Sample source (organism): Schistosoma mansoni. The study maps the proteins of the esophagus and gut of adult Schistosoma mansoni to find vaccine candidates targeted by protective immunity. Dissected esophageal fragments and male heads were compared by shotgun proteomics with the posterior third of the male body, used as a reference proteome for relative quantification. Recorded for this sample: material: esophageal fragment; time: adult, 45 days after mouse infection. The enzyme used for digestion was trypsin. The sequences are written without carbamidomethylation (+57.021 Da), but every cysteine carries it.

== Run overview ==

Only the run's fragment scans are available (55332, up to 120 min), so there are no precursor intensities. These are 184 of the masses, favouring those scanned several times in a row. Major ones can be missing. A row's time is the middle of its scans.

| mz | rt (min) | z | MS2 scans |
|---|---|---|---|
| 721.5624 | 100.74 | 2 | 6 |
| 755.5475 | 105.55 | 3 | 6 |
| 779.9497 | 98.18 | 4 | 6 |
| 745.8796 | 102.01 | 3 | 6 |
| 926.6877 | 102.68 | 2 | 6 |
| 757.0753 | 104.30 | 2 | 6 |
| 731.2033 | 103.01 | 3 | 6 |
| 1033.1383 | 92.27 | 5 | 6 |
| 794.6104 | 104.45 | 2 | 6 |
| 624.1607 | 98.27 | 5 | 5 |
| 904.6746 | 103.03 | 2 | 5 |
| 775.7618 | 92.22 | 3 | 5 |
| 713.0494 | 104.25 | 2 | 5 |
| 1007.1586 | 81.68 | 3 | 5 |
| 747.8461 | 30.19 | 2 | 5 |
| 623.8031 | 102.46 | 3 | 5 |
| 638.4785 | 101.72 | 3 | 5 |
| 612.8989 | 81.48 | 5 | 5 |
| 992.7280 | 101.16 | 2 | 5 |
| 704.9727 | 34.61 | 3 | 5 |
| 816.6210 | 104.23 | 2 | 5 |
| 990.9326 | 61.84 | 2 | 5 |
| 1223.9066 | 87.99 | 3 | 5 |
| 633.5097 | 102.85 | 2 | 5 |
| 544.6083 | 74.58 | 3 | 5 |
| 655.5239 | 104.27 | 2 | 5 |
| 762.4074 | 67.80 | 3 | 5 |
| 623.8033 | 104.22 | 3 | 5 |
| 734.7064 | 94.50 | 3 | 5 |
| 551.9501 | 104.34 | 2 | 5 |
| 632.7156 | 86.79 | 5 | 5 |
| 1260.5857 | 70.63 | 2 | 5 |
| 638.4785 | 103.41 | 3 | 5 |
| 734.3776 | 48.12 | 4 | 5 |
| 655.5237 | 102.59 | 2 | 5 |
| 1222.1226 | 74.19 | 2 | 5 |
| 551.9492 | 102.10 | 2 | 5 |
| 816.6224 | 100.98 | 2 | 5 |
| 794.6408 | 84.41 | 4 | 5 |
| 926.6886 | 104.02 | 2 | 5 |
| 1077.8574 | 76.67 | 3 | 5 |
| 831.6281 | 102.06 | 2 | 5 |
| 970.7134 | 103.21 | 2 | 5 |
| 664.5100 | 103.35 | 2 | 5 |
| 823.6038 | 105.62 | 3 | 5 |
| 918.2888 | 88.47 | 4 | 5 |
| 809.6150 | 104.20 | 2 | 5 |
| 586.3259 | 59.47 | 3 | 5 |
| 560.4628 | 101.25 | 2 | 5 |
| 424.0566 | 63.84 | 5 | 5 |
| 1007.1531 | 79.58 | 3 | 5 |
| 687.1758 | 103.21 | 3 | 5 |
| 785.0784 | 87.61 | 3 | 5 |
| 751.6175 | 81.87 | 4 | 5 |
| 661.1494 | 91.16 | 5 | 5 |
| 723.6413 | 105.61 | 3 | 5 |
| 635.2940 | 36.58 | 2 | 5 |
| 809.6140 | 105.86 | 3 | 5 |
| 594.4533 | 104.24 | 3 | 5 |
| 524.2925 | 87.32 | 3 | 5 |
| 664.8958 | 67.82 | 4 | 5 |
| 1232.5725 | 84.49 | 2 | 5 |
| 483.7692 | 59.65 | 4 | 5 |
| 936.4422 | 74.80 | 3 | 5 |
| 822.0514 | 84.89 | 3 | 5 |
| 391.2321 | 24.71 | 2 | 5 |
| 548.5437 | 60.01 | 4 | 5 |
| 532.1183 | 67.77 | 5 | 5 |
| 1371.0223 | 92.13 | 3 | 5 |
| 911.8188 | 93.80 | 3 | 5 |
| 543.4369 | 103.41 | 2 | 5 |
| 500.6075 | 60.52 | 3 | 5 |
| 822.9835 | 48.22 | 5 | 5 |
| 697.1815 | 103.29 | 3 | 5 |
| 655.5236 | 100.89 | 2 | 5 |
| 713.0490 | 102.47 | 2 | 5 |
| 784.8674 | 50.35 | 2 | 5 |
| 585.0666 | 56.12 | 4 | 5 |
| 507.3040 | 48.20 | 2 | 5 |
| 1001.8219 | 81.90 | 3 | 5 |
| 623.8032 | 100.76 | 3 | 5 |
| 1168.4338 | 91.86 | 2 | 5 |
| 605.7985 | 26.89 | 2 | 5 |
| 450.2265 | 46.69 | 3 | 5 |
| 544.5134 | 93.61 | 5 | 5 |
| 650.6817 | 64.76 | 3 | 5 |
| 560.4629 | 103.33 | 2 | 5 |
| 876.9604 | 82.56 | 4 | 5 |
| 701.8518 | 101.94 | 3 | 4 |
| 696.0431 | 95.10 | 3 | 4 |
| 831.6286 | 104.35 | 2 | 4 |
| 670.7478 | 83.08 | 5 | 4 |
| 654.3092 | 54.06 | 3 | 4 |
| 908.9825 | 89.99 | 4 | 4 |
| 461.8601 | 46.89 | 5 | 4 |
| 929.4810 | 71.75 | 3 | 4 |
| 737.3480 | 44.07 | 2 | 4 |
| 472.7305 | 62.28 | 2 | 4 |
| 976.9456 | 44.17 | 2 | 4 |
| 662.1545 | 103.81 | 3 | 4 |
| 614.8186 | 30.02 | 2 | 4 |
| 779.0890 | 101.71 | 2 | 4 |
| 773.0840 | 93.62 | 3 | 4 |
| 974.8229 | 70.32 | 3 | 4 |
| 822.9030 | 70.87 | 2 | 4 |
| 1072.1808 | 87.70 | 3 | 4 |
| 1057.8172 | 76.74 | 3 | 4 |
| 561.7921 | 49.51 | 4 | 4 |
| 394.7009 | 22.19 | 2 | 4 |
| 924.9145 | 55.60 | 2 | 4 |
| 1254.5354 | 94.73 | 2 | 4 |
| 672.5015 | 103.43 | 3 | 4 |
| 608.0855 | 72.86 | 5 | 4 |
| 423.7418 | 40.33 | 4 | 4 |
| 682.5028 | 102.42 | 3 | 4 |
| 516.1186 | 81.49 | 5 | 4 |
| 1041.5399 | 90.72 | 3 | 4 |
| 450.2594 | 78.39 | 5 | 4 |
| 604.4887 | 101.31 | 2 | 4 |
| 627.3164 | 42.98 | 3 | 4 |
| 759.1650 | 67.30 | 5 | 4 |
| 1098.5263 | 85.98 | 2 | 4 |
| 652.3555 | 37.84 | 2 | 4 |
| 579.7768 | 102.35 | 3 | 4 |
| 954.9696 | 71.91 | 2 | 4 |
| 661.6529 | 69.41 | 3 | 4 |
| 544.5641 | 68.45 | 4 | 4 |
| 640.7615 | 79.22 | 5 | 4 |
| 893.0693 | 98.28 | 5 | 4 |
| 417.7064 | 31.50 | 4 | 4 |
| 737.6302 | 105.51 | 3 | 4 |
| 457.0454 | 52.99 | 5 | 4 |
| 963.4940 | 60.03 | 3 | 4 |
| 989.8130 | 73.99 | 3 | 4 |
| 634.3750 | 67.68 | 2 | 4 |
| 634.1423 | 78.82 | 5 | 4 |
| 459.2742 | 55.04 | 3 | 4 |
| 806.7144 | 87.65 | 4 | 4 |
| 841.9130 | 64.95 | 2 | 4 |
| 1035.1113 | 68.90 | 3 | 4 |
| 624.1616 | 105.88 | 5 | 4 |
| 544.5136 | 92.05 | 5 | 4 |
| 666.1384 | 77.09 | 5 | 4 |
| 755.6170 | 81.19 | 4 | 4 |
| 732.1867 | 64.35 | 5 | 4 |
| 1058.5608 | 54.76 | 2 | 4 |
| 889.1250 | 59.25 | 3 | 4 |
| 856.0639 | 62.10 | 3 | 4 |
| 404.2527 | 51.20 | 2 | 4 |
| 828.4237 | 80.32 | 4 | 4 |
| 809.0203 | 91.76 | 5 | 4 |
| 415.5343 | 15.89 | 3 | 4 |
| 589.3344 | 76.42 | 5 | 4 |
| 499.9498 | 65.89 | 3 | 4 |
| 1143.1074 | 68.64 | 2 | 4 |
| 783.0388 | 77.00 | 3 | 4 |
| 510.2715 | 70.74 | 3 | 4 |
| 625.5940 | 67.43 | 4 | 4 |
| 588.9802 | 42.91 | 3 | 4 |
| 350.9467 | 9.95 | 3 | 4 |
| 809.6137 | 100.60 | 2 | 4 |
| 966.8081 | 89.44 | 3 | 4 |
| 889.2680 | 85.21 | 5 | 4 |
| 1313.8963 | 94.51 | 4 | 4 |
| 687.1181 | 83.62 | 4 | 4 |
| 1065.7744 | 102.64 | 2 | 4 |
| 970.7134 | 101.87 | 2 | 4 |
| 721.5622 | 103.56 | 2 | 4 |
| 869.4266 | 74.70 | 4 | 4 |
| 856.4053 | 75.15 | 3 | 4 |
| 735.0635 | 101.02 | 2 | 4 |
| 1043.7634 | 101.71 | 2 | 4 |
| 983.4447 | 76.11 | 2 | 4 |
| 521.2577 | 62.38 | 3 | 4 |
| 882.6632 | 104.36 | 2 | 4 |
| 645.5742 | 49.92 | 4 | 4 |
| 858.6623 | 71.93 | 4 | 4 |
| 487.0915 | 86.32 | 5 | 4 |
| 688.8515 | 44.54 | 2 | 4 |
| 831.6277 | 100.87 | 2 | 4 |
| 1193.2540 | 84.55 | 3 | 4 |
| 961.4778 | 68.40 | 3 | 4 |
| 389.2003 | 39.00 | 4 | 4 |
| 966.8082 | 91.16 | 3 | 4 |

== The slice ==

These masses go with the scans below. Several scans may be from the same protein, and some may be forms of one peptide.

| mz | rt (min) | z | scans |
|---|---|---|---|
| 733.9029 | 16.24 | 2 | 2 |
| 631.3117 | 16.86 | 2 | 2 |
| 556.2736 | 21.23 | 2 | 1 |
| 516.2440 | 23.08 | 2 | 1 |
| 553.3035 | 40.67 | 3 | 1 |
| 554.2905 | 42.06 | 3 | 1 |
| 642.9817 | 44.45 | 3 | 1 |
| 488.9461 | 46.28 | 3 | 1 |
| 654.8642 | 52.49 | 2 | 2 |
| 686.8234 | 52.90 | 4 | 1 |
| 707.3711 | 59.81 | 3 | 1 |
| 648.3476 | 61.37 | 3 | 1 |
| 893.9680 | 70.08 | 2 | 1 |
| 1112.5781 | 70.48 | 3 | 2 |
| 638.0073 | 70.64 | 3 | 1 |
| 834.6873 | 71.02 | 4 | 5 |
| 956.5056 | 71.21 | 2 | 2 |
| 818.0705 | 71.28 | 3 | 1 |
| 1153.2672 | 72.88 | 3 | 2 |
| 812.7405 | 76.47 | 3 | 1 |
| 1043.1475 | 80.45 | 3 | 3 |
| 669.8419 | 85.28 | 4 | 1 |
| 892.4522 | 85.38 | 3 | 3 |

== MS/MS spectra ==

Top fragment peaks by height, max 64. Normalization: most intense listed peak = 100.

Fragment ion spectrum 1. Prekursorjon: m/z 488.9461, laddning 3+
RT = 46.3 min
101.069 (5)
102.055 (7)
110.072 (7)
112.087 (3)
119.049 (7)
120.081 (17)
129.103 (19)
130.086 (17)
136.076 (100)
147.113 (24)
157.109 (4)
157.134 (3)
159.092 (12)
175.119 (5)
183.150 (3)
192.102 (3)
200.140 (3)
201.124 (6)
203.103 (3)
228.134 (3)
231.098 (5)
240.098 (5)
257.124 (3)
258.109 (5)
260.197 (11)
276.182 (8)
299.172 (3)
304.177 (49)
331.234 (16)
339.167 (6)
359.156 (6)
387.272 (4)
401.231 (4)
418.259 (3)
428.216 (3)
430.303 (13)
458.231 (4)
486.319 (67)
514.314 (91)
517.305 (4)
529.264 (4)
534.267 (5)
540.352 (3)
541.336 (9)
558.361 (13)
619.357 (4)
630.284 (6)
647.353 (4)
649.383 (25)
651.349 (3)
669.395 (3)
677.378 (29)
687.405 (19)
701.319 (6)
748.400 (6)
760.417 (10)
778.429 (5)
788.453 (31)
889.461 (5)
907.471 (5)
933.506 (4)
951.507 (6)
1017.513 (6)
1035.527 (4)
Assigned peaks:
| m/z | ion |
|---|---|
| 147.113 | y1 |
| 260.197 | y2 |
| 331.234 | y3 |
| 430.303 | y4 |
| 558.361 | y5 |
| 687.405 | y6 |
| 788.453 | y7 |
| 951.507 | y8 |
| 304.177 | b2 |
| 401.231 | b3 |
| 514.314 | b4 |
| 677.378 | b5 |
| 778.429 | b6 |
| 907.471 | b7 |
| 1035.527 | b8 |
| 129.103 | y1-H2O |
| 130.086 | y1-NH3 |
| 541.336 | y5-NH3 |
| 669.395 | y6-H2O |
| 933.506 | y8-H2O |
| 760.417 | b6-H2O |
| 889.461 | b7-H2O |
| 1017.513 | b8-H2O |
| 651.349 | b11-NH3++ |
| 276.182 | a2 |
| 486.319 | a4 |
| 649.383 | a5 |
| 200.140 | int QV-CO |
| 203.103 | int TE-CO |
| 228.134 | int QV |
| 231.098 | int TE |
| 240.098 | int EQ-H2O |
| 258.109 | int EQ |
| 299.172 | int QVA |
| 359.156 | int TEQ |
| 428.216 | int EQVA |
| 102.055 | immonium E |
| 112.087 | immonium R-NH3 |
| 120.081 | immonium F |
| 136.076 | immonium Y |
Match: RFPIYTEQVALK [confident]

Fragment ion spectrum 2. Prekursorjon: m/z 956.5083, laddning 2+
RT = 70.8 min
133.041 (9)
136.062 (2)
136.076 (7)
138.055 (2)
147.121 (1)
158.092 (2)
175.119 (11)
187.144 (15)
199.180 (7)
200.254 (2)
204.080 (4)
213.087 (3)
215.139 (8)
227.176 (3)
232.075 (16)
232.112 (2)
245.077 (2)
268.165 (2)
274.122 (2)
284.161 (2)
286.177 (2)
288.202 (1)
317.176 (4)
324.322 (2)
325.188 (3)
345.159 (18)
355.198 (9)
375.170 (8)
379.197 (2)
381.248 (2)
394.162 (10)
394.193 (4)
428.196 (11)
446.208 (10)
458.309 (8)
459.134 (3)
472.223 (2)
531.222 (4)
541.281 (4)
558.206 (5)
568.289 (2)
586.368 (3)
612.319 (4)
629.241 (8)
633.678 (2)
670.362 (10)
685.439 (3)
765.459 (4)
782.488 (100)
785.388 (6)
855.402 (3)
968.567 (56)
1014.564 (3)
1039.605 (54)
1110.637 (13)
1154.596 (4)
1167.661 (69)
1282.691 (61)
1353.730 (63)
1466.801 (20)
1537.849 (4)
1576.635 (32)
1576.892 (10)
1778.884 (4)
Assigned peaks:
| m/z | ion |
|---|---|
| 175.119 | y1 |
| 288.202 | y2 |
| 458.309 | y4 |
| 586.368 | y5 |
| 685.439 | y6 |
| 782.488 | y7 |
| 968.567 | y8 |
| 1039.605 | y9 |
| 1110.637 | y10 |
| 1167.661 | y11 |
| 1282.691 | y12 |
| 1353.730 | y13 |
| 1466.801 | y14 |
| 1537.849 | y15 |
| 215.139 | b2 |
| 375.170 | b3 |
| 446.208 | b4 |
| 158.092 | y1-NH3 |
| 765.459 | y7-NH3 |
| 428.196 | b4-H2O |
| 541.281 | b5-H2O |
| 612.319 | b6-H2O |
| 855.402 | b9-H2O |
| 187.144 | a2 |
| 199.180 | int LI-CO |
| 204.080 | int CA-CO |
| 227.176 | int LI |
| 232.075 | int CA |
| 274.122 | int IC |
| 325.188 | int PVQ |
| 345.159 | int ICA |
| 133.041 | immonium C(cam) |
Match: TICALADGAAWPVQGLIR [confident]

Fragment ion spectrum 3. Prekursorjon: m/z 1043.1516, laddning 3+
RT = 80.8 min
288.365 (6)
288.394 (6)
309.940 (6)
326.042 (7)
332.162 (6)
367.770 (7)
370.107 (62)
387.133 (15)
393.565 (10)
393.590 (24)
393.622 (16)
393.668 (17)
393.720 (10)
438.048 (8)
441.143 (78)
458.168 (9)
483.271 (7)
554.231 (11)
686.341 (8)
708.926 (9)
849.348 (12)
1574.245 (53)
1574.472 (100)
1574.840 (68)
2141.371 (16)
Assigned peaks: nothing assigned
Match: unassigned

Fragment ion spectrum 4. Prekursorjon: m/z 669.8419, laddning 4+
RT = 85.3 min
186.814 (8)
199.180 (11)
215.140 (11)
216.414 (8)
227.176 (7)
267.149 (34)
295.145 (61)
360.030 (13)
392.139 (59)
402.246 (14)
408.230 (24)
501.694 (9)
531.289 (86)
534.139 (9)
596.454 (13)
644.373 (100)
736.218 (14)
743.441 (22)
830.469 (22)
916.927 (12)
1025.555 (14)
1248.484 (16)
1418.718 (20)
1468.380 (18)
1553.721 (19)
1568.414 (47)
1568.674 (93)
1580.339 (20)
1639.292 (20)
Assigned peaks:
| m/z | ion |
|---|---|
| 402.246 | y3 |
| 531.289 | y4 |
| 644.373 | y5 |
| 743.441 | y6 |
| 830.469 | y7 |
| 295.145 | b2 |
| 408.230 | b3 |
| 267.149 | a2 |
| 199.180 | int LI-CO |
| 215.140 | int LT |
| 227.176 | int LI |
Match: FFLIEDMANLTHLNDASVLENLR as its M+1 isotope [tentative] or FFLIEDMANLTHLN[Deamidated]DASVLENLR [doubtful] or FFLIEDMAN[Deamidated]LTHLNDASVLENLR [doubtful]
Either deamidation, or the instrument picked a heavier isotope.

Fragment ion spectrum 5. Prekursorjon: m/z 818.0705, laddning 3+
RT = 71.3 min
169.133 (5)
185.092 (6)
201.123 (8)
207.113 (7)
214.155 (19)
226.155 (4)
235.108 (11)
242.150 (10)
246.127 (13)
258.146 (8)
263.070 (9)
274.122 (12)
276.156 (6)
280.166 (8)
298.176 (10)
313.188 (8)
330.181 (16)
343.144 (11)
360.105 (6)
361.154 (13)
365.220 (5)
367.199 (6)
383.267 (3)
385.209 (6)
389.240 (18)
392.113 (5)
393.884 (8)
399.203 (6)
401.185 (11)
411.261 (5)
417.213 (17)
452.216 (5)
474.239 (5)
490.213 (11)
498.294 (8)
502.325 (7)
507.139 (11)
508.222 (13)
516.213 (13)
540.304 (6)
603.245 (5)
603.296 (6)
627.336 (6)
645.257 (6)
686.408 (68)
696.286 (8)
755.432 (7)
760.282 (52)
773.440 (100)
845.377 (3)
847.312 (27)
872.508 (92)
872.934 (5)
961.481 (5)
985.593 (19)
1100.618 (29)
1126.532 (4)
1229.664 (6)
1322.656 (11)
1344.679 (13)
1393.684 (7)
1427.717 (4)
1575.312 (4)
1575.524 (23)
Assigned peaks:
| m/z | ion |
|---|---|
| 276.156 | y2 |
| 389.240 | y3 |
| 502.325 | y4 |
| 686.408 | y6 |
| 773.440 | y7 |
| 872.508 | y8 |
| 985.593 | y9 |
| 1100.618 | y10 |
| 1229.664 | y11 |
| 1344.679 | y12 |
| 872.934 | y16++ |
| 235.108 | b2 |
| 508.222 | b4 |
| 961.481 | b9 |
| 258.146 | y2-H2O |
| 755.432 | y7-H2O |
| 1427.717 | y13-CH4SO |
| 330.181 | b3-H2O |
| 490.213 | b4-H2O |
| 603.296 | b5-H2O |
| 207.113 | a2 |
| 185.092 | int SP |
| 201.123 | int SI |
| 246.127 | int IC-CO |
| 263.070 | int M[Oxidation]D |
| 274.122 | int IC |
| 280.166 | int ISP-H2O |
| 298.176 | int ISP |
| 343.144 | int SIC-H2O |
| 360.105 | int DED |
| 361.154 | int SIC |
| 385.209 | int SPSL |
| 392.113 | int M[Oxidation]DE |
| 401.185 | int PGVM[Oxidation] |
| 411.261 | int PSLL |
| 474.239 | int SICI |
| 507.139 | int M[Oxidation]DED |
| 516.213 | int PGVM[Oxidation]D |
| 540.304 | int PSLLE |
| 645.257 | int PGVM[Oxidation]DE |
Match: FSICISPGVM[Oxidation]DEDIVSPSLLEK [confident]

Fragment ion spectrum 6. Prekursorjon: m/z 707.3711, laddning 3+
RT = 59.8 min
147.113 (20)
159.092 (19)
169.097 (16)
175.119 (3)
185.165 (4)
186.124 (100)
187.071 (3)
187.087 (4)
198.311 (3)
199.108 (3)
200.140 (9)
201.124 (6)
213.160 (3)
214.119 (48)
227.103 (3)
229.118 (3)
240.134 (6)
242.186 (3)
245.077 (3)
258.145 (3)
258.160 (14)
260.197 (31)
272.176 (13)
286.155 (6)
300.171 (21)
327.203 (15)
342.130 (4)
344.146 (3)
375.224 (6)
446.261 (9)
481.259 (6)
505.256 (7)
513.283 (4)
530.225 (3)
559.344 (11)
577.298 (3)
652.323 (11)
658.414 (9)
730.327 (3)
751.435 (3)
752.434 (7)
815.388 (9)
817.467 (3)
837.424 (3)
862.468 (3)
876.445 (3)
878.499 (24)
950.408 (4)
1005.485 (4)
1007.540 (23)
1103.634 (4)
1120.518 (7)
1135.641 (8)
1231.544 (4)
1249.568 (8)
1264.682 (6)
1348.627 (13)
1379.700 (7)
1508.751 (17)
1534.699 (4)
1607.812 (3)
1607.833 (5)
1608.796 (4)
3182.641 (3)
Assigned peaks:
| m/z | ion |
|---|---|
| 147.113 | y1 |
| 260.197 | y2 |
| 375.224 | y3 |
| 446.261 | y4 |
| 559.344 | y5 |
| 658.414 | y6 |
| 878.499 | y8 |
| 1007.540 | y9 |
| 1135.641 | y10 |
| 1264.682 | y11 |
| 1379.700 | y12 |
| 1508.751 | y13 |
| 1607.812 | y14 |
| 214.119 | b2 |
| 327.203 | b3 |
| 513.283 | b4 |
| 242.186 | y2-H2O |
| 186.124 | a2 |
| 185.165 | int VI-CO |
| 187.071 | int EG |
| 201.124 | int VE-CO |
| 213.160 | int VI |
| 229.118 | int VE |
| 240.134 | int EK-H2O |
| 245.077 | int ED |
| 258.145 | int EK |
| 258.160 | int WV-CO |
| 272.176 | int IW-CO |
| 286.155 | int WV |
| 300.171 | int IW |
| 344.146 | int VED |
| 530.225 | int WVED |
| 159.092 | immonium W |
Match: NVIWVEDEKEGYVLADIK [confident]

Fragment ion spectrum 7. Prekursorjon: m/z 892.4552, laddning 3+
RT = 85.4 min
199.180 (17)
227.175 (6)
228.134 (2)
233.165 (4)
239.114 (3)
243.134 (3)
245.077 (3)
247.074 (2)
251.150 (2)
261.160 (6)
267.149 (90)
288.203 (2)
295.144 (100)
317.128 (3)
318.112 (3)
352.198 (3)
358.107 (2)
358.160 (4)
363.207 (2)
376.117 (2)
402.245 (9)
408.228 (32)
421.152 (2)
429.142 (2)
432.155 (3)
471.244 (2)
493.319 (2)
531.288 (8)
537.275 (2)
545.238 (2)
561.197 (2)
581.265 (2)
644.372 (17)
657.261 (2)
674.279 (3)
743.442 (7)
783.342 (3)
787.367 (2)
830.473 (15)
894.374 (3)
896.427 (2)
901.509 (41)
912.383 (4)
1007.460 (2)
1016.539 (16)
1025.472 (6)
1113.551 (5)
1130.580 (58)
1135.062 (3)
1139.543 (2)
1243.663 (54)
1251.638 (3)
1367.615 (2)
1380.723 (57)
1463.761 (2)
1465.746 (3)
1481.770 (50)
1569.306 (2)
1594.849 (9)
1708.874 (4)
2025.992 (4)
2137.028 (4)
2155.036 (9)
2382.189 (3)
Assigned peaks:
| m/z | ion |
|---|---|
| 288.203 | y2 |
| 402.245 | y3 |
| 531.288 | y4 |
| 644.372 | y5 |
| 743.442 | y6 |
| 830.473 | y7 |
| 901.509 | y8 |
| 1016.539 | y9 |
| 1130.580 | y10 |
| 1243.663 | y11 |
| 1380.723 | y12 |
| 1481.770 | y13 |
| 1594.849 | y14 |
| 2025.992 | y18 |
| 2155.036 | y19 |
| 295.144 | b2 |
| 408.228 | b3 |
| 896.427 | b7 |
| 1113.551 | y10-NH3 |
| 1463.761 | y13-H2O |
| 2137.028 | y19-H2O |
| 267.149 | a2 |
| 199.180 | int LI-CO |
| 227.175 | int LI |
| 228.134 | int NL |
| 233.165 | int FL-CO |
| 239.114 | int TH |
| 243.134 | int IE |
| 245.077 | int ED |
| 247.074 | int DM |
| 251.150 | int HL |
| 261.160 | int FL |
| 317.128 | int MAN |
| 318.112 | int DMA |
| 352.198 | int LTH |
| 358.107 | int EDM-H2O |
| 358.160 | int IED |
| 376.117 | int EDM |
| 432.155 | int DMAN |
| 471.244 | int LIED |
Match: FFLIEDMANLTHLNDASVLENLR [confident]

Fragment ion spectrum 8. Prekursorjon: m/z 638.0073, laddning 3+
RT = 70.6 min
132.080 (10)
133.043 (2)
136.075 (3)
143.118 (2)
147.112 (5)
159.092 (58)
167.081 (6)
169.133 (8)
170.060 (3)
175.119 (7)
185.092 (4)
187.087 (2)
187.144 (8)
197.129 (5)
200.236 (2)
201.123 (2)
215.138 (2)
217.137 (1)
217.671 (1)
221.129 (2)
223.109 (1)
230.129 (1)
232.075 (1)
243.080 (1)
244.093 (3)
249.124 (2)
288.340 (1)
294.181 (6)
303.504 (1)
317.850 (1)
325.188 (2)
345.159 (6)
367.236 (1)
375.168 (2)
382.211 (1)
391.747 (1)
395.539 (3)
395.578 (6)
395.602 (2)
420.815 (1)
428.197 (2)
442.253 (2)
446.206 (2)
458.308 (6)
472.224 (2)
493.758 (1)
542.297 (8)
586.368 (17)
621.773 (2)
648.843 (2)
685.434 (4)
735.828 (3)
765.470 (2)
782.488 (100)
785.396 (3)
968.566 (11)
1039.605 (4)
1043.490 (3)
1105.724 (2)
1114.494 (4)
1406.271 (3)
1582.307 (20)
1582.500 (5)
Same neutral mass as scan 2, at another charge and at about the same time. Recurring here: that scan's b4, y1, y4, y5, y6, y7, y8 and y9.
Assigned peaks:
| m/z | ion |
|---|---|
| 175.119 | y1 |
| 458.308 | y4 |
| 586.368 | y5 |
| 685.434 | y6 |
| 782.488 | y7 |
| 391.747 | y7++ |
| 968.566 | y8 |
| 1039.605 | y9 |
| 215.138 | b2 |
| 375.168 | b3 |
| 446.206 | b4 |
| 197.129 | b2-H2O |
| 428.197 | b4-H2O |
| 187.144 | a2 |
| 232.075 | int CA |
| 244.093 | int ADG |
| 325.188 | int PVQ |
| 345.159 | int ICA |
| 382.211 | int PVQG |
| 133.043 | immonium C(cam) |
| 159.092 | immonium W |
Match: TICALADGAAWPVQGLIR [confident]

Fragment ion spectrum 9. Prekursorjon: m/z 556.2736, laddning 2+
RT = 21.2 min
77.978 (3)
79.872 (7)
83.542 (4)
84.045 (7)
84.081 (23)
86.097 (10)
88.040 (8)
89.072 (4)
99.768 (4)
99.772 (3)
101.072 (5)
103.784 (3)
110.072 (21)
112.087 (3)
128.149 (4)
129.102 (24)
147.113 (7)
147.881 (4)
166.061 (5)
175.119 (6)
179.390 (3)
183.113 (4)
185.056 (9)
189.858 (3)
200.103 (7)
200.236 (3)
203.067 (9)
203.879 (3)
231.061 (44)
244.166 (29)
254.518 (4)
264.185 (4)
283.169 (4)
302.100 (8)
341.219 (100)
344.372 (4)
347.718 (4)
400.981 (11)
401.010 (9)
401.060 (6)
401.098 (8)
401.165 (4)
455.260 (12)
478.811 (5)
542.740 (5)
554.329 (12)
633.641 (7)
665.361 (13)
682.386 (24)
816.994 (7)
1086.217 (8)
Assigned peaks:
| m/z | ion |
|---|---|
| 147.113 | y1 |
| 244.166 | y2 |
| 341.219 | y3 |
| 455.260 | y4 |
| 554.329 | y5 |
| 682.386 | y6 |
| 231.061 | b2 |
| 302.100 | b3 |
| 129.102 | y1-H2O |
| 665.361 | y6-NH3 |
| 88.040 | a1 |
| 203.067 | a2 |
| 200.103 | int AQ |
| 84.045 | immonium Q-NH3 |
| 84.081 | immonium K-NH3 |
| 101.072 | immonium Q |
Match: DDAQQVNPPK [confident]

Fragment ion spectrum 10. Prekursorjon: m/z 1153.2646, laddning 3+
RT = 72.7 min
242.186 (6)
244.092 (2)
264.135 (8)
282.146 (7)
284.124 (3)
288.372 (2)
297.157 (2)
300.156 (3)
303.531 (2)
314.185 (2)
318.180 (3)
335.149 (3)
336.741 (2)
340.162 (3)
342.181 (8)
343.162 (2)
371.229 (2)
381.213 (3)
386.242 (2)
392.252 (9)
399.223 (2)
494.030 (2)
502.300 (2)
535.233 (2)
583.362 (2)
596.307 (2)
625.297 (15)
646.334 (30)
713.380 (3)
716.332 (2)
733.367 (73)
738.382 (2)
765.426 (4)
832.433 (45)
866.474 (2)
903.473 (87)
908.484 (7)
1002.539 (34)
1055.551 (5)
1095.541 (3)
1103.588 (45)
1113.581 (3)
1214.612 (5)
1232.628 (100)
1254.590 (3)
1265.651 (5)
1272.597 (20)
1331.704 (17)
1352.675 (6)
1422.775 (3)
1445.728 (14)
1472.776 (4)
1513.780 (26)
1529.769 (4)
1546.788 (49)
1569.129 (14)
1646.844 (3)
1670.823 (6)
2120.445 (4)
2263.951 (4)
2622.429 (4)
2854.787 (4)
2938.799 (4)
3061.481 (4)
Assigned peaks:
| m/z | ion |
|---|---|
| 335.149 | y2 |
| 646.334 | y5 |
| 733.367 | y6 |
| 832.433 | y7 |
| 903.473 | y8 |
| 1002.539 | y9 |
| 1103.588 | y10 |
| 1232.628 | y11 |
| 1331.704 | y12 |
| 1445.728 | y13 |
| 1546.788 | y14 |
| 242.186 | b2 |
| 583.362 | b5 |
| 866.474 | b8 |
| 1513.780 | b14 |
| 1113.581 | b21++ |
| 716.332 | y6-NH3 |
| 1214.612 | y11-H2O |
| 1529.769 | y14-NH3 |
| 284.124 | int PAD |
| 300.156 | int ADI |
| 318.180 | int GLF |
| 342.181 | int PPF |
| 343.162 | int NVE |
| 371.229 | int TVAV |
| 399.223 | int DIGL |
| 625.297 | int PPFPAD |
Match: LKPPFPADIGLFGCPTTVTNVETVAVSPTICR [fairly confident]
Looks chimeric with: ENFLFDHCTVQNGLWCSSIGTNDAGIFTTR/3 at m/z 1154.20, with b2 244.092, y7 765.426, y10 1095.541, y12 1265.651, y13 1352.675

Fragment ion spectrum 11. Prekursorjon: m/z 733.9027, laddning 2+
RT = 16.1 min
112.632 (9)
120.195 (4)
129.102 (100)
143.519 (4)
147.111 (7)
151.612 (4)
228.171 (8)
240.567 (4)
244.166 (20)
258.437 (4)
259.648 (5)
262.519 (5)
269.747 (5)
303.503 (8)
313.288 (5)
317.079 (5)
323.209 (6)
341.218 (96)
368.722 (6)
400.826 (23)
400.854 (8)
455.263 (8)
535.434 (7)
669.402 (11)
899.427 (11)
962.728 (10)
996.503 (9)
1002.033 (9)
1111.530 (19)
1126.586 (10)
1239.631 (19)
Compared with scan 9, the neutral mass is about 355.26 Da heavier. Shared peaks include scan 9's y1, y2, y3 and y4.
Assigned peaks:
| m/z | ion |
|---|---|
| 147.111 | y1 |
| 244.166 | y2 |
| 341.218 | y3 |
| 455.263 | y4 |
| 996.503 | y9 |
| 1111.530 | y10 |
| 1239.631 | y11 |
| 228.171 | b2 |
| 1126.586 | b10 |
| 129.102 | y1-H2O |
| 323.209 | y3-H2O |
Match: VKKDDAQQVNPPK [confident]

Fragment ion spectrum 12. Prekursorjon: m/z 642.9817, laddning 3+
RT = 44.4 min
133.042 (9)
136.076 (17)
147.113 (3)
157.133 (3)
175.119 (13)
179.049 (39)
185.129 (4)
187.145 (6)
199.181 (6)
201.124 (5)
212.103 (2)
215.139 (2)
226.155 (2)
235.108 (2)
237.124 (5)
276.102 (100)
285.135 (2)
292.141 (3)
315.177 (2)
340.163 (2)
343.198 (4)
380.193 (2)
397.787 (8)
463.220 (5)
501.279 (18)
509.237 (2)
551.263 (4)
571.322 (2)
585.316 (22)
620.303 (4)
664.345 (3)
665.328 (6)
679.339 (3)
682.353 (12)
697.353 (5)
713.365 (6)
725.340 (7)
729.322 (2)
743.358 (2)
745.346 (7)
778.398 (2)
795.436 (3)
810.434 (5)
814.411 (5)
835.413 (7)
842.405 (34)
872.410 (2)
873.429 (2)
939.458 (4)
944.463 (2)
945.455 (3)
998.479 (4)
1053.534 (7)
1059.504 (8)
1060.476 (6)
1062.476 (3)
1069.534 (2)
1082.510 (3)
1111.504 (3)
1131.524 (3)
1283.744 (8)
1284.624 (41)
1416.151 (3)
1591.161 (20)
Assigned peaks:
| m/z | ion |
|---|---|
| 179.049 | y1 |
| 276.102 | y2 |
| 463.220 | b4 |
| 713.365 | b6 |
| 842.405 | b7 |
| 939.458 | b8 |
| 814.411 | a7 |
| 380.193 | int ELH |
| 509.237 | int ELHE |
| 133.042 | immonium C(cam) |
| 136.076 | immonium Y |
Match: YGIELHEPPKAESSIPC [fairly confident]

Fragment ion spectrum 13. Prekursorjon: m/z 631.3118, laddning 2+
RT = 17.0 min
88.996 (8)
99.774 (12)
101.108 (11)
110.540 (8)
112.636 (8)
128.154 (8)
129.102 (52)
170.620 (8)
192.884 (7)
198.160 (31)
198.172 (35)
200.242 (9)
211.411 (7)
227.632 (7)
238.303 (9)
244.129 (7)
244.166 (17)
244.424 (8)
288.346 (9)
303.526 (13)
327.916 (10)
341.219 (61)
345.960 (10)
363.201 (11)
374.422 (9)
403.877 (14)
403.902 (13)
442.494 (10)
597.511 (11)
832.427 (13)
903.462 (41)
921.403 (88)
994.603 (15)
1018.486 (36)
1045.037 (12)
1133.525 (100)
Assigned peaks: nothing assigned
Match: no confident match

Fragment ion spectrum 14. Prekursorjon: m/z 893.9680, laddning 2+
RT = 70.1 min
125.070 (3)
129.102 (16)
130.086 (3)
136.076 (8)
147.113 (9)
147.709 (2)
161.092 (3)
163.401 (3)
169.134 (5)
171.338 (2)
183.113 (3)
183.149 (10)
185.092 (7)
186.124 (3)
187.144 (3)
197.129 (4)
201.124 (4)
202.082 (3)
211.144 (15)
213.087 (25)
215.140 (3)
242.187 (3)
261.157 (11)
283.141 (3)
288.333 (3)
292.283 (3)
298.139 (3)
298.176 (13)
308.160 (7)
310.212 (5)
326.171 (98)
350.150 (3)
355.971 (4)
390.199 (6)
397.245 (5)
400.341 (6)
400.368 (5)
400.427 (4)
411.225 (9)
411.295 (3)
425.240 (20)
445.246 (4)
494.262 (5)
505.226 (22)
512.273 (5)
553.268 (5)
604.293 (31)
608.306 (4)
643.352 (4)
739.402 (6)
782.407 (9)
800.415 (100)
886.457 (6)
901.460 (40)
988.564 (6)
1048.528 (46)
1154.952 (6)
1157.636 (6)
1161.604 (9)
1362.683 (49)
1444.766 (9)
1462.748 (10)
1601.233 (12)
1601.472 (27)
Assigned peaks:
| m/z | ion |
|---|---|
| 147.113 | y1 |
| 261.157 | y3 |
| 390.199 | y4 |
| 505.226 | y5 |
| 604.293 | y6 |
| 800.415 | y8 |
| 901.460 | y9 |
| 1048.528 | y10 |
| 1161.604 | y11 |
| 1362.683 | y13 |
| 213.087 | b2 |
| 326.171 | b3 |
| 425.240 | b4 |
| 512.273 | b5 |
| 739.402 | b7 |
| 886.457 | b8 |
| 129.102 | y1-H2O |
| 130.086 | y1-NH3 |
| 186.124 | y2-H2O |
| 782.407 | y8-H2O |
| 308.160 | b3-H2O |
| 494.262 | b5-H2O |
| 608.306 | b6-H2O |
| 185.092 | a2 |
| 298.176 | a3 |
| 397.245 | a4 |
| 169.134 | int PV-CO |
| 183.149 | int PL-CO |
| 197.129 | int PV |
| 202.082 | int SN |
| 211.144 | int PL |
| 310.212 | int PLV |
| 411.225 | int PVVD |
| 445.246 | int FTPV |
Match: DPLVSNLFTPVVDEGGK [confident]

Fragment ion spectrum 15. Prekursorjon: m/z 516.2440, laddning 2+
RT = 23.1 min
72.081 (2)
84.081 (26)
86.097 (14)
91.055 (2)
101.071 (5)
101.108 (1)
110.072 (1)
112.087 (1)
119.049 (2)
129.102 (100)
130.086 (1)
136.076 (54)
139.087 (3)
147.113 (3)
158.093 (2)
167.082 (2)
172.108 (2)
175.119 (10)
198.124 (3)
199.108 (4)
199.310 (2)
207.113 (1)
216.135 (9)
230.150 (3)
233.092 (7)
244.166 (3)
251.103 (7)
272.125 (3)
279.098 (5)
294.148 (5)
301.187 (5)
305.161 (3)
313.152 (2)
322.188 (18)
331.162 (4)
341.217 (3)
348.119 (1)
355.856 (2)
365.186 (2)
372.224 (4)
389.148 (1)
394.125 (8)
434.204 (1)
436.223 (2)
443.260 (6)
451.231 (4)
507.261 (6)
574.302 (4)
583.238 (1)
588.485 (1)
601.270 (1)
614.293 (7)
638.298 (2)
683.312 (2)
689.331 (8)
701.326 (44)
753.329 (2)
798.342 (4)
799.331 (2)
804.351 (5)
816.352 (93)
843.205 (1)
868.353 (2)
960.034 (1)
Assigned peaks:
| m/z | ion |
|---|---|
| 175.119 | y1 |
| 322.188 | y2 |
| 451.231 | y3 |
| 614.293 | y4 |
| 701.326 | y5 |
| 816.352 | y6 |
| 216.135 | b2 |
| 331.162 | b3 |
| 158.093 | y1-NH3 |
| 305.161 | y2-NH3 |
| 434.204 | y3-NH3 |
| 683.312 | y5-H2O |
| 798.342 | y6-H2O |
| 799.331 | y6-NH3 |
| 198.124 | b2-H2O |
| 199.108 | b2-NH3 |
| 313.152 | b3-H2O |
| 233.092 | int SY-H2O |
| 251.103 | int SY |
| 84.081 | immonium K-NH3 |
| 101.108 | immonium K |
| 112.087 | immonium R-NH3 |
| 136.076 | immonium Y |
Match: SKDSYEFR [confident]
Looks chimeric with: YDDMAAAM[Oxidation]K/2 at m/z 516.21, with y1 147.113, b2 279.098, y2 294.148, y3 365.186, b3 394.125, y4 436.223, y5 507.261, y6 638.298, y7 753.329, y8 868.353

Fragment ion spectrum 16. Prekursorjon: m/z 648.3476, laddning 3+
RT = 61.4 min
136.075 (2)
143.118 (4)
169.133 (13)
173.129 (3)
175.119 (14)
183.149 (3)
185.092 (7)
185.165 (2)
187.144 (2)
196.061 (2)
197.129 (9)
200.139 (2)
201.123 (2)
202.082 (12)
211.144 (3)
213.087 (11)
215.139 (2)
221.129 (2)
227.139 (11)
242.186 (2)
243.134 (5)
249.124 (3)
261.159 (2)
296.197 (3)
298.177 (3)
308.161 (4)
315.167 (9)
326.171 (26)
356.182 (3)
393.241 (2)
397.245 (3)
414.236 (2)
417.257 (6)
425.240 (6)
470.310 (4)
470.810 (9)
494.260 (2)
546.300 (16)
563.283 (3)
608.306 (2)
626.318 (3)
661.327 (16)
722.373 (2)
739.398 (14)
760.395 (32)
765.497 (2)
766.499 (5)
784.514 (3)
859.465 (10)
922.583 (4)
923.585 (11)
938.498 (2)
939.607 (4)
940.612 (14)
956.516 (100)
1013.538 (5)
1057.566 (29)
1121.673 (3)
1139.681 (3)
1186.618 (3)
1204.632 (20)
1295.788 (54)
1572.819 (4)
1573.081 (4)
Relative to scan 14, the neutral mass is about 156.10 Da heavier. Shared peaks include that scan's b2, b3, b4 and b7. Moved by the same mass: scan 14's y3 to 417.257 (y4 here), y4 to 546.300 (y5 here), y5 to 661.327 (y6 here), y6 to 760.395 (y7 here), y8 to 956.516 (y9 here).
Assigned peaks:
| m/z | ion |
|---|---|
| 175.119 | y1 |
| 417.257 | y4 |
| 546.300 | y5 |
| 661.327 | y6 |
| 760.395 | y7 |
| 859.465 | y8 |
| 956.516 | y9 |
| 1057.566 | y10 |
| 1204.632 | y11 |
| 213.087 | b2 |
| 326.171 | b3 |
| 425.240 | b4 |
| 626.318 | b6 |
| 739.398 | b7 |
| 938.498 | y9-H2O |
| 1186.618 | y11-H2O |
| 308.161 | b3-H2O |
| 494.260 | b5-H2O |
| 608.306 | b6-H2O |
| 722.373 | b7-NH3 |
| 185.092 | a2 |
| 298.177 | a3 |
| 397.245 | a4 |
| 169.133 | int PV-CO |
| 183.149 | int PL-CO |
| 197.129 | int PV |
| 202.082 | int SN |
| 211.144 | int PL |
| 221.129 | int FT-CO |
| 249.124 | int FT |
| 261.159 | int LF |
| 296.197 | int PVV |
| 315.167 | int SNL |
| 414.236 | int LVSN |
Match: DPLVSNLFTPVVDEGGKR [confident]

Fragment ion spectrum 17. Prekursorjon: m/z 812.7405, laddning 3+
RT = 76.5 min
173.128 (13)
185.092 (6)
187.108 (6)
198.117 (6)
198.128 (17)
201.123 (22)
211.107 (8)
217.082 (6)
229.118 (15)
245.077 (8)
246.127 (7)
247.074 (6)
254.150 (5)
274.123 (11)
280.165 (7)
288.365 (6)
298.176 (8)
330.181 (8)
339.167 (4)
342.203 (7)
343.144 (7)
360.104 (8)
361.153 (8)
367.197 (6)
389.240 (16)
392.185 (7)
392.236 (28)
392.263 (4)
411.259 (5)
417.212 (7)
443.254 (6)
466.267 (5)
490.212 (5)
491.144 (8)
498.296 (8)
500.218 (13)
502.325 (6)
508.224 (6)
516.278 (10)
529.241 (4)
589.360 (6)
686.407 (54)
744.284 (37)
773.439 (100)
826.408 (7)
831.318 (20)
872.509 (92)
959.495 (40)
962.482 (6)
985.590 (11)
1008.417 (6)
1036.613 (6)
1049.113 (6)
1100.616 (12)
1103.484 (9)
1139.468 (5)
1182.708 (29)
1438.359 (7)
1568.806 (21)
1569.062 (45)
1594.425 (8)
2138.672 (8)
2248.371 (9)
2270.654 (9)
Compared with scan 5, this peptide measures about 15.99 Da lighter. The peaks in common include that scan's b4, y3, y4, y6, y7, y8, y9 and y10.
Assigned peaks:
| m/z | ion |
|---|---|
| 389.240 | y3 |
| 502.325 | y4 |
| 589.360 | y5 |
| 686.407 | y6 |
| 773.439 | y7 |
| 872.509 | y8 |
| 985.590 | y9 |
| 1100.616 | y10 |
| 508.224 | b4 |
| 330.181 | b3-H2O |
| 490.212 | b4-H2O |
| 254.150 | int PGV |
| 280.165 | int ISP-H2O |
| 298.176 | int ISP |
| 343.144 | int SIC-H2O |
| 360.104 | int DED |
| 361.153 | int SIC |
| 411.259 | int PSLL |
| 491.144 | int MDED |
| 500.218 | int PGVMD |
Match: FSICISPGVMDEDIVSPSLLEK [fairly confident]

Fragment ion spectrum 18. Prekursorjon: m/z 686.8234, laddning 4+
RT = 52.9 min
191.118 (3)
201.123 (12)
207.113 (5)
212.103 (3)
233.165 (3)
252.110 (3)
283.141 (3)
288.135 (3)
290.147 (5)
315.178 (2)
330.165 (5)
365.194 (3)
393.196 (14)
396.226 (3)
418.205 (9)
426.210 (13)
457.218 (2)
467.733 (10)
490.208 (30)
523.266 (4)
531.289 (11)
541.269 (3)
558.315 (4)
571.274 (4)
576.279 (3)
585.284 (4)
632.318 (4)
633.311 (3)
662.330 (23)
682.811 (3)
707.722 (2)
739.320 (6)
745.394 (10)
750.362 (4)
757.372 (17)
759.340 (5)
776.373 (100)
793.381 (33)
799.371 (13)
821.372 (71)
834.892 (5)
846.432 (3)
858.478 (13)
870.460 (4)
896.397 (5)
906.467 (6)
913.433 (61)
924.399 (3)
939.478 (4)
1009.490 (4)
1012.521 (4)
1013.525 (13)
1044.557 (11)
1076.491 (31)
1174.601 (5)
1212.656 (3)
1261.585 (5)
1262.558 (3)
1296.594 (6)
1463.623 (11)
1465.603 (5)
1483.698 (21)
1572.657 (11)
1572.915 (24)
Assigned peaks:
| m/z | ion |
|---|---|
| 290.147 | y2 |
| 418.205 | y3 |
| 531.289 | y4 |
| 662.330 | y5 |
| 776.373 | y6 |
| 913.433 | y7 |
| 457.218 | y7++ |
| 1076.491 | y8 |
| 1261.585 | y10 |
| 1463.623 | y12 |
| 490.208 | b4 |
| 821.372 | b7 |
| 467.733 | b8++ |
| 541.269 | b9++ |
| 1483.698 | b13 |
| 799.371 | b14++ |
| 834.892 | b15++ |
| 759.340 | y6-NH3 |
| 896.397 | y7-NH3 |
| 426.210 | b4-CH4SO |
| 523.266 | b5-CH4SO |
| 757.372 | b7-CH4SO |
| 870.460 | b8-CH4SO |
| 632.318 | b11-H2O++ |
| 315.178 | a3 |
| 793.381 | a7 |
| 201.123 | int SI |
| 252.110 | int HN |
Match: RGEM[Oxidation]PPHIFSISDNAYHNMLQDR [confident]

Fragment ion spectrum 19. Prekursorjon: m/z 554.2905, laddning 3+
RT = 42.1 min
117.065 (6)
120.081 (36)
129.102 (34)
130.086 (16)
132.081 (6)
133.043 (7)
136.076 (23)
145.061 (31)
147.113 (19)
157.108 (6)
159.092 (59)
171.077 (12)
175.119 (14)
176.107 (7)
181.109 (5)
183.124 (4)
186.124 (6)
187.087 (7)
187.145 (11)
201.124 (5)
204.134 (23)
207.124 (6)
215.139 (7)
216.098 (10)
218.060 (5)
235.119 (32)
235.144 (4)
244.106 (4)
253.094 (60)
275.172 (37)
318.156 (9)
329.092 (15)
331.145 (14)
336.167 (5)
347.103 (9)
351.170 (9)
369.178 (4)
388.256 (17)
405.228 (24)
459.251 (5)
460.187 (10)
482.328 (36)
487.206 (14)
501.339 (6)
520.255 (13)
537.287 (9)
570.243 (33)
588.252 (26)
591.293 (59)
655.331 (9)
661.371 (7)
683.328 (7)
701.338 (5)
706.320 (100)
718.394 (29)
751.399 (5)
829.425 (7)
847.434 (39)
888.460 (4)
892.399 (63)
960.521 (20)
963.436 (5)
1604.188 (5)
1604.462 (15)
Assigned peaks:
| m/z | ion |
|---|---|
| 147.113 | y1 |
| 204.134 | y2 |
| 275.172 | y3 |
| 388.256 | y4 |
| 501.339 | y5 |
| 661.371 | y6 |
| 718.394 | y7 |
| 847.434 | y8 |
| 960.521 | y9 |
| 253.094 | b2 |
| 487.206 | b4 |
| 244.106 | b4++ |
| 588.252 | b5 |
| 701.338 | b6 |
| 351.170 | b6++ |
| 129.102 | y1-H2O |
| 130.086 | y1-NH3 |
| 186.124 | y2-H2O |
| 829.425 | y8-H2O |
| 570.243 | b5-H2O |
| 683.328 | b6-H2O |
| 318.156 | int PHT-H2O |
| 329.092 | int EGC-H2O |
| 331.145 | int GCL |
| 336.167 | int PHT |
| 347.103 | int EGC |
| 460.187 | int IEGC |
| 133.043 | immonium C(cam) |
Match: HDPHTLIEGCLIAGK [confident]
Looks chimeric with: SGAWDADMVR/2 at m/z 554.25, with b2 145.061, y1 175.119, b3 216.098, y3 405.228, y4 520.255, y5 591.293, y6 706.320, y7 892.399, y8 963.436

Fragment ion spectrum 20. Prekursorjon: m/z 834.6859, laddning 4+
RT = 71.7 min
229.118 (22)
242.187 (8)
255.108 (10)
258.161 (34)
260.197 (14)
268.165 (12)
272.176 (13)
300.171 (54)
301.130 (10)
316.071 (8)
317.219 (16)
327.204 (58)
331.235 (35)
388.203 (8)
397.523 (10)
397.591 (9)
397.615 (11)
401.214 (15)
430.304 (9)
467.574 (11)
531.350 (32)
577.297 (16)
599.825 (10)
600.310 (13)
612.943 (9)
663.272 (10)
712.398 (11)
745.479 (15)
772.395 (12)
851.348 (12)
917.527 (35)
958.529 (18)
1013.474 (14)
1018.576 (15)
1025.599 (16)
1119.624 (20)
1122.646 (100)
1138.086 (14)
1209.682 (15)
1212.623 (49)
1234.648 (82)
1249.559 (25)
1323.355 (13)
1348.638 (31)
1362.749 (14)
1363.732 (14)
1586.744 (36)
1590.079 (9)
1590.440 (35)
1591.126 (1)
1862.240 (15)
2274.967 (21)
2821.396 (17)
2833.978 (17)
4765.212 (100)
Compared with scan 6, the neutral mass is about 1215.62 Da heavier. Shared peaks include that scan's b3 and y2. Moved by the same mass: scan 6's y1 to 1362.749 (y13 here).
Assigned peaks:
| m/z | ion |
|---|---|
| 260.197 | y2 |
| 331.235 | y3 |
| 430.304 | y4 |
| 531.350 | y5 |
| 745.479 | y7 |
| 917.527 | y9 |
| 1018.576 | y10 |
| 1119.624 | y11 |
| 1234.648 | y12 |
| 1362.749 | y13 |
| 327.204 | b3 |
| 242.187 | y2-H2O |
Match: NVIWVEDEKEGYVLADIKDTTGDTITVALK [fairly confident]

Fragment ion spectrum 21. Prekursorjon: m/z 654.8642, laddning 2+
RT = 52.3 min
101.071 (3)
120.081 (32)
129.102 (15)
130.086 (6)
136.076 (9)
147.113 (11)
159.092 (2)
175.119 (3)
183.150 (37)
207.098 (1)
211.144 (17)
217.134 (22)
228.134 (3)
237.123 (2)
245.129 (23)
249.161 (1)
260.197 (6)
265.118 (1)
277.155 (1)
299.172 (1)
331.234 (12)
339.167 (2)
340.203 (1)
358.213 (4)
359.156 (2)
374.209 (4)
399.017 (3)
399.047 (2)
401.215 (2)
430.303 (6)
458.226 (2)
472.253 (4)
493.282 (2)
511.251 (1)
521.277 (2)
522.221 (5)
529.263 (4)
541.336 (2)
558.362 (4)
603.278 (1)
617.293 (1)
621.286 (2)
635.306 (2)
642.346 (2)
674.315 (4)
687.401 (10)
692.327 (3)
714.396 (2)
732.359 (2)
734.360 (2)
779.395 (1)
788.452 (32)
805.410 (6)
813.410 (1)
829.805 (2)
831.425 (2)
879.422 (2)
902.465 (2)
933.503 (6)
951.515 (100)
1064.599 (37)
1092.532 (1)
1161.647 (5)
Against scan 1, the neutral mass is about 156.10 Da lighter. Recurring here: scan 1's y1, y2, y3, y4, y5, y6, y7 and y8. Shifted by that mass: scan 1's b3 to 245.129 (b2 here), b4 to 358.213 (b3 here), b5 to 521.277 (b4 here), b8 to 879.422 (b7 here).
Assigned peaks:
| m/z | ion |
|---|---|
| 147.113 | y1 |
| 260.197 | y2 |
| 331.234 | y3 |
| 430.303 | y4 |
| 558.362 | y5 |
| 687.401 | y6 |
| 788.452 | y7 |
| 951.515 | y8 |
| 1064.599 | y9 |
| 1161.647 | y10 |
| 245.129 | b2 |
| 358.213 | b3 |
| 521.277 | b4 |
| 879.422 | b7 |
| 129.102 | y1-H2O |
| 130.086 | y1-NH3 |
| 541.336 | y5-NH3 |
| 933.503 | y8-H2O |
| 340.203 | b3-H2O |
| 217.134 | a2 |
| 493.282 | a4 |
| 183.150 | int PI-CO |
| 211.144 | int PI |
| 228.134 | int QV |
| 237.123 | int YT-CO |
| 249.161 | int IY-CO |
| 265.118 | int YT |
| 277.155 | int IY |
| 299.172 | int QVA |
| 359.156 | int TEQ |
| 374.209 | int PIY |
| 458.226 | int TEQV |
| 522.221 | int YTEQ |
| 732.359 | int PIYTEQ |
| 101.071 | immonium Q |
| 120.081 | immonium F |
| 136.076 | immonium Y |
Match: FPIYTEQVALK [confident]

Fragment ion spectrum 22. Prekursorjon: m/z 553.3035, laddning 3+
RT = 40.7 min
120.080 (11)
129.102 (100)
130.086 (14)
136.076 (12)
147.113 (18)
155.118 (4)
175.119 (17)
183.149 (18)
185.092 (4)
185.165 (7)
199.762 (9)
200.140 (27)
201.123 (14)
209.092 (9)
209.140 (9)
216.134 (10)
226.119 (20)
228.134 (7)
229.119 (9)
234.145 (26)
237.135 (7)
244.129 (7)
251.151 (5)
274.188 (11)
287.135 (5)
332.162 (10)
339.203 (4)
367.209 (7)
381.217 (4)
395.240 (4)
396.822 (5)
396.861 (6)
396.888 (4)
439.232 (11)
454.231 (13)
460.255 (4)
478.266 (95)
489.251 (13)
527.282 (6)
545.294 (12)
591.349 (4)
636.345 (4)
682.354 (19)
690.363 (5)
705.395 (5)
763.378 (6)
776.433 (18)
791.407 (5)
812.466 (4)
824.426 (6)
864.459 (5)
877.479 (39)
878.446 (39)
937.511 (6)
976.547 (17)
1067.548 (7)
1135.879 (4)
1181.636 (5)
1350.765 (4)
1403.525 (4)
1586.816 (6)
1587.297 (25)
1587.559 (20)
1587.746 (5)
Assigned peaks:
| m/z | ion |
|---|---|
| 147.113 | y1 |
| 234.145 | y2 |
| 381.217 | y3 |
| 478.266 | y4 |
| 591.349 | y5 |
| 705.395 | y6 |
| 776.433 | y7 |
| 877.479 | y8 |
| 976.547 | y9 |
| 244.129 | b2 |
| 545.294 | b5 |
| 682.354 | b6 |
| 1067.548 | b10 |
| 129.102 | y1-H2O |
| 130.086 | y1-NH3 |
| 460.255 | y4-H2O |
| 226.119 | b2-H2O |
| 527.282 | b5-H2O |
| 864.459 | b8-H2O |
| 216.134 | a2 |
| 200.140 | int NI-CO |
| 201.123 | int VT |
| 209.140 | int HV-CO |
| 228.134 | int NI |
| 237.135 | int HV |
| 251.151 | int IH |
| 287.135 | int TAN |
| 332.162 | int PFS |
| 439.232 | int STIH |
| 120.080 | immonium F |
Match: DKSTIHVTANIPFSK [confident]

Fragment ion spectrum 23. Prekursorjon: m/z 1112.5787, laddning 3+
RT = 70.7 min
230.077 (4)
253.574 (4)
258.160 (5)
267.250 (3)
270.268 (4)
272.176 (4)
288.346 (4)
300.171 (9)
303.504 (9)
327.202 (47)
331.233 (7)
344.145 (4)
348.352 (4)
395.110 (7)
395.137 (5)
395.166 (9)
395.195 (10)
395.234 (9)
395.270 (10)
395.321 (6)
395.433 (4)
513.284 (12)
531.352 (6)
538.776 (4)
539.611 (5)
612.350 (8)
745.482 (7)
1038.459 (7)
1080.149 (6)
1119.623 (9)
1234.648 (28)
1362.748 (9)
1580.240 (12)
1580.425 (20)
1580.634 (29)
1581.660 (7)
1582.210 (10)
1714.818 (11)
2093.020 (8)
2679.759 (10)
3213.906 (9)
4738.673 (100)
Same neutral mass as scan 20, in a different charge state. Shared peaks include scan 20's b3, y3, y5, y7, y11, y12 and y13.
Assigned peaks:
| m/z | ion |
|---|---|
| 331.233 | y3 |
| 531.352 | y5 |
| 745.482 | y7 |
| 1119.623 | y11 |
| 1234.648 | y12 |
| 1362.748 | y13 |
| 327.202 | b3 |
| 513.284 | b4 |
| 612.350 | b5 |
| 344.145 | int VED |
Match: NVIWVEDEKEGYVLADIKDTTGDTITVALK [fairly confident]

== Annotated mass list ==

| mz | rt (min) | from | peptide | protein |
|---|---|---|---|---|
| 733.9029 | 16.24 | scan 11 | VKKDDAQQVNPPK | Paramyosin (A0A3Q0KIP4) |
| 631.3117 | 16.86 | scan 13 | unknown | - |
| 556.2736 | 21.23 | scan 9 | DDAQQVNPPK | Paramyosin (A0A3Q0KIP4) |
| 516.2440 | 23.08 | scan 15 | SKDSYEFR | Large ribosomal subunit protein eL22 (G4LV42) |
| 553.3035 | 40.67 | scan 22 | DKSTIHVTANIPFSK | Large ribosomal subunit protein eL22 (G4LV42) |
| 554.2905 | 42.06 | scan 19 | HDPHTLIEGCLIAGK | NADH dehydrogenase [ubiquinone] flavoprotein 1, mitochondrial (A0A3Q0KC95) |
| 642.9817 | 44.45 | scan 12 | YGIELHEPPKAESSIPC | NADH dehydrogenase [ubiquinone] flavoprotein 1, mitochondrial (A0A3Q0KC95) |
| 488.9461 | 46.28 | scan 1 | RFPIYTEQVALK | Paramyosin (A0A3Q0KIP4) |
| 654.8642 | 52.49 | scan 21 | FPIYTEQVALK | Paramyosin (A0A3Q0KIP4) |
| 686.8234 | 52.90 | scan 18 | RGEM[Oxidation]PPHIFSISDNAYHNMLQDR | Paramyosin (A0A3Q0KIP4) |
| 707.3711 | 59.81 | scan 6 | NVIWVEDEKEGYVLADIK | Paramyosin (A0A3Q0KIP4) |
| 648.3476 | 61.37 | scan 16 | DPLVSNLFTPVVDEGGKR | a variant or close relative of Paramyosin (A0A3Q0KIP4) |
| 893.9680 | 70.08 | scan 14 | DPLVSNLFTPVVDEGGK | a variant or close relative of Paramyosin (A0A3Q0KIP4) |
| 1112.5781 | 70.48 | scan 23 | NVIWVEDEKEGYVLADIKDTTGDTITVALK | Paramyosin (A0A3Q0KIP4) |
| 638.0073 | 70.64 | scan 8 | TICALADGAAWPVQGLIR | NADH dehydrogenase [ubiquinone] flavoprotein 1, mitochondrial (A0A3Q0KC95) |
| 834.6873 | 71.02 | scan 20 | NVIWVEDEKEGYVLADIKDTTGDTITVALK | Paramyosin (A0A3Q0KIP4) |
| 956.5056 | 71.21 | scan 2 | TICALADGAAWPVQGLIR | NADH dehydrogenase [ubiquinone] flavoprotein 1, mitochondrial (A0A3Q0KC95) |
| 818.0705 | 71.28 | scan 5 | FSICISPGVM[Oxidation]DEDIVSPSLLEK | Large ribosomal subunit protein eL22 (G4LV42) |
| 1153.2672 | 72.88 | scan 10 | LKPPFPADIGLFGCPTTVTNVETVAVSPTICR | NADH dehydrogenase [ubiquinone] flavoprotein 1, mitochondrial (A0A3Q0KC95) |
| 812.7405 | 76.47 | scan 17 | FSICISPGVMDEDIVSPSLLEK | Large ribosomal subunit protein eL22 (G4LV42) |
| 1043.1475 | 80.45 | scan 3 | unknown | - |
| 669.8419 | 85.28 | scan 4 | FFLIEDMANLTHLNDASVLENLR as its M+1 isotope (uncertain) | Paramyosin (A0A3Q0KIP4) |
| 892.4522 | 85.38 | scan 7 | FFLIEDMANLTHLNDASVLENLR | Paramyosin (A0A3Q0KIP4) |

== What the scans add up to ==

- Scans 1, 4, 6, 7, 9, 11, 14, 16, 18, 20, 21 and 23: 10 peptides of Paramyosin (A0A3Q0KIP4) or of its close relatives.
- Scans 2, 8, 10, 12 and 19: 4 peptides of NADH dehydrogenase [ubiquinone] flavoprotein 1, mitochondrial (A0A3Q0KC95). These scans cover residues 139-153, 231-262, 429-446 and 459-475 of its 475 residues.
- Scans 5, 15, 17 and 22: 3 peptides of Large ribosomal subunit protein eL22 (G4LV42). These scans cover residues 24-45, 69-83 and 109-116 of its 131 residues.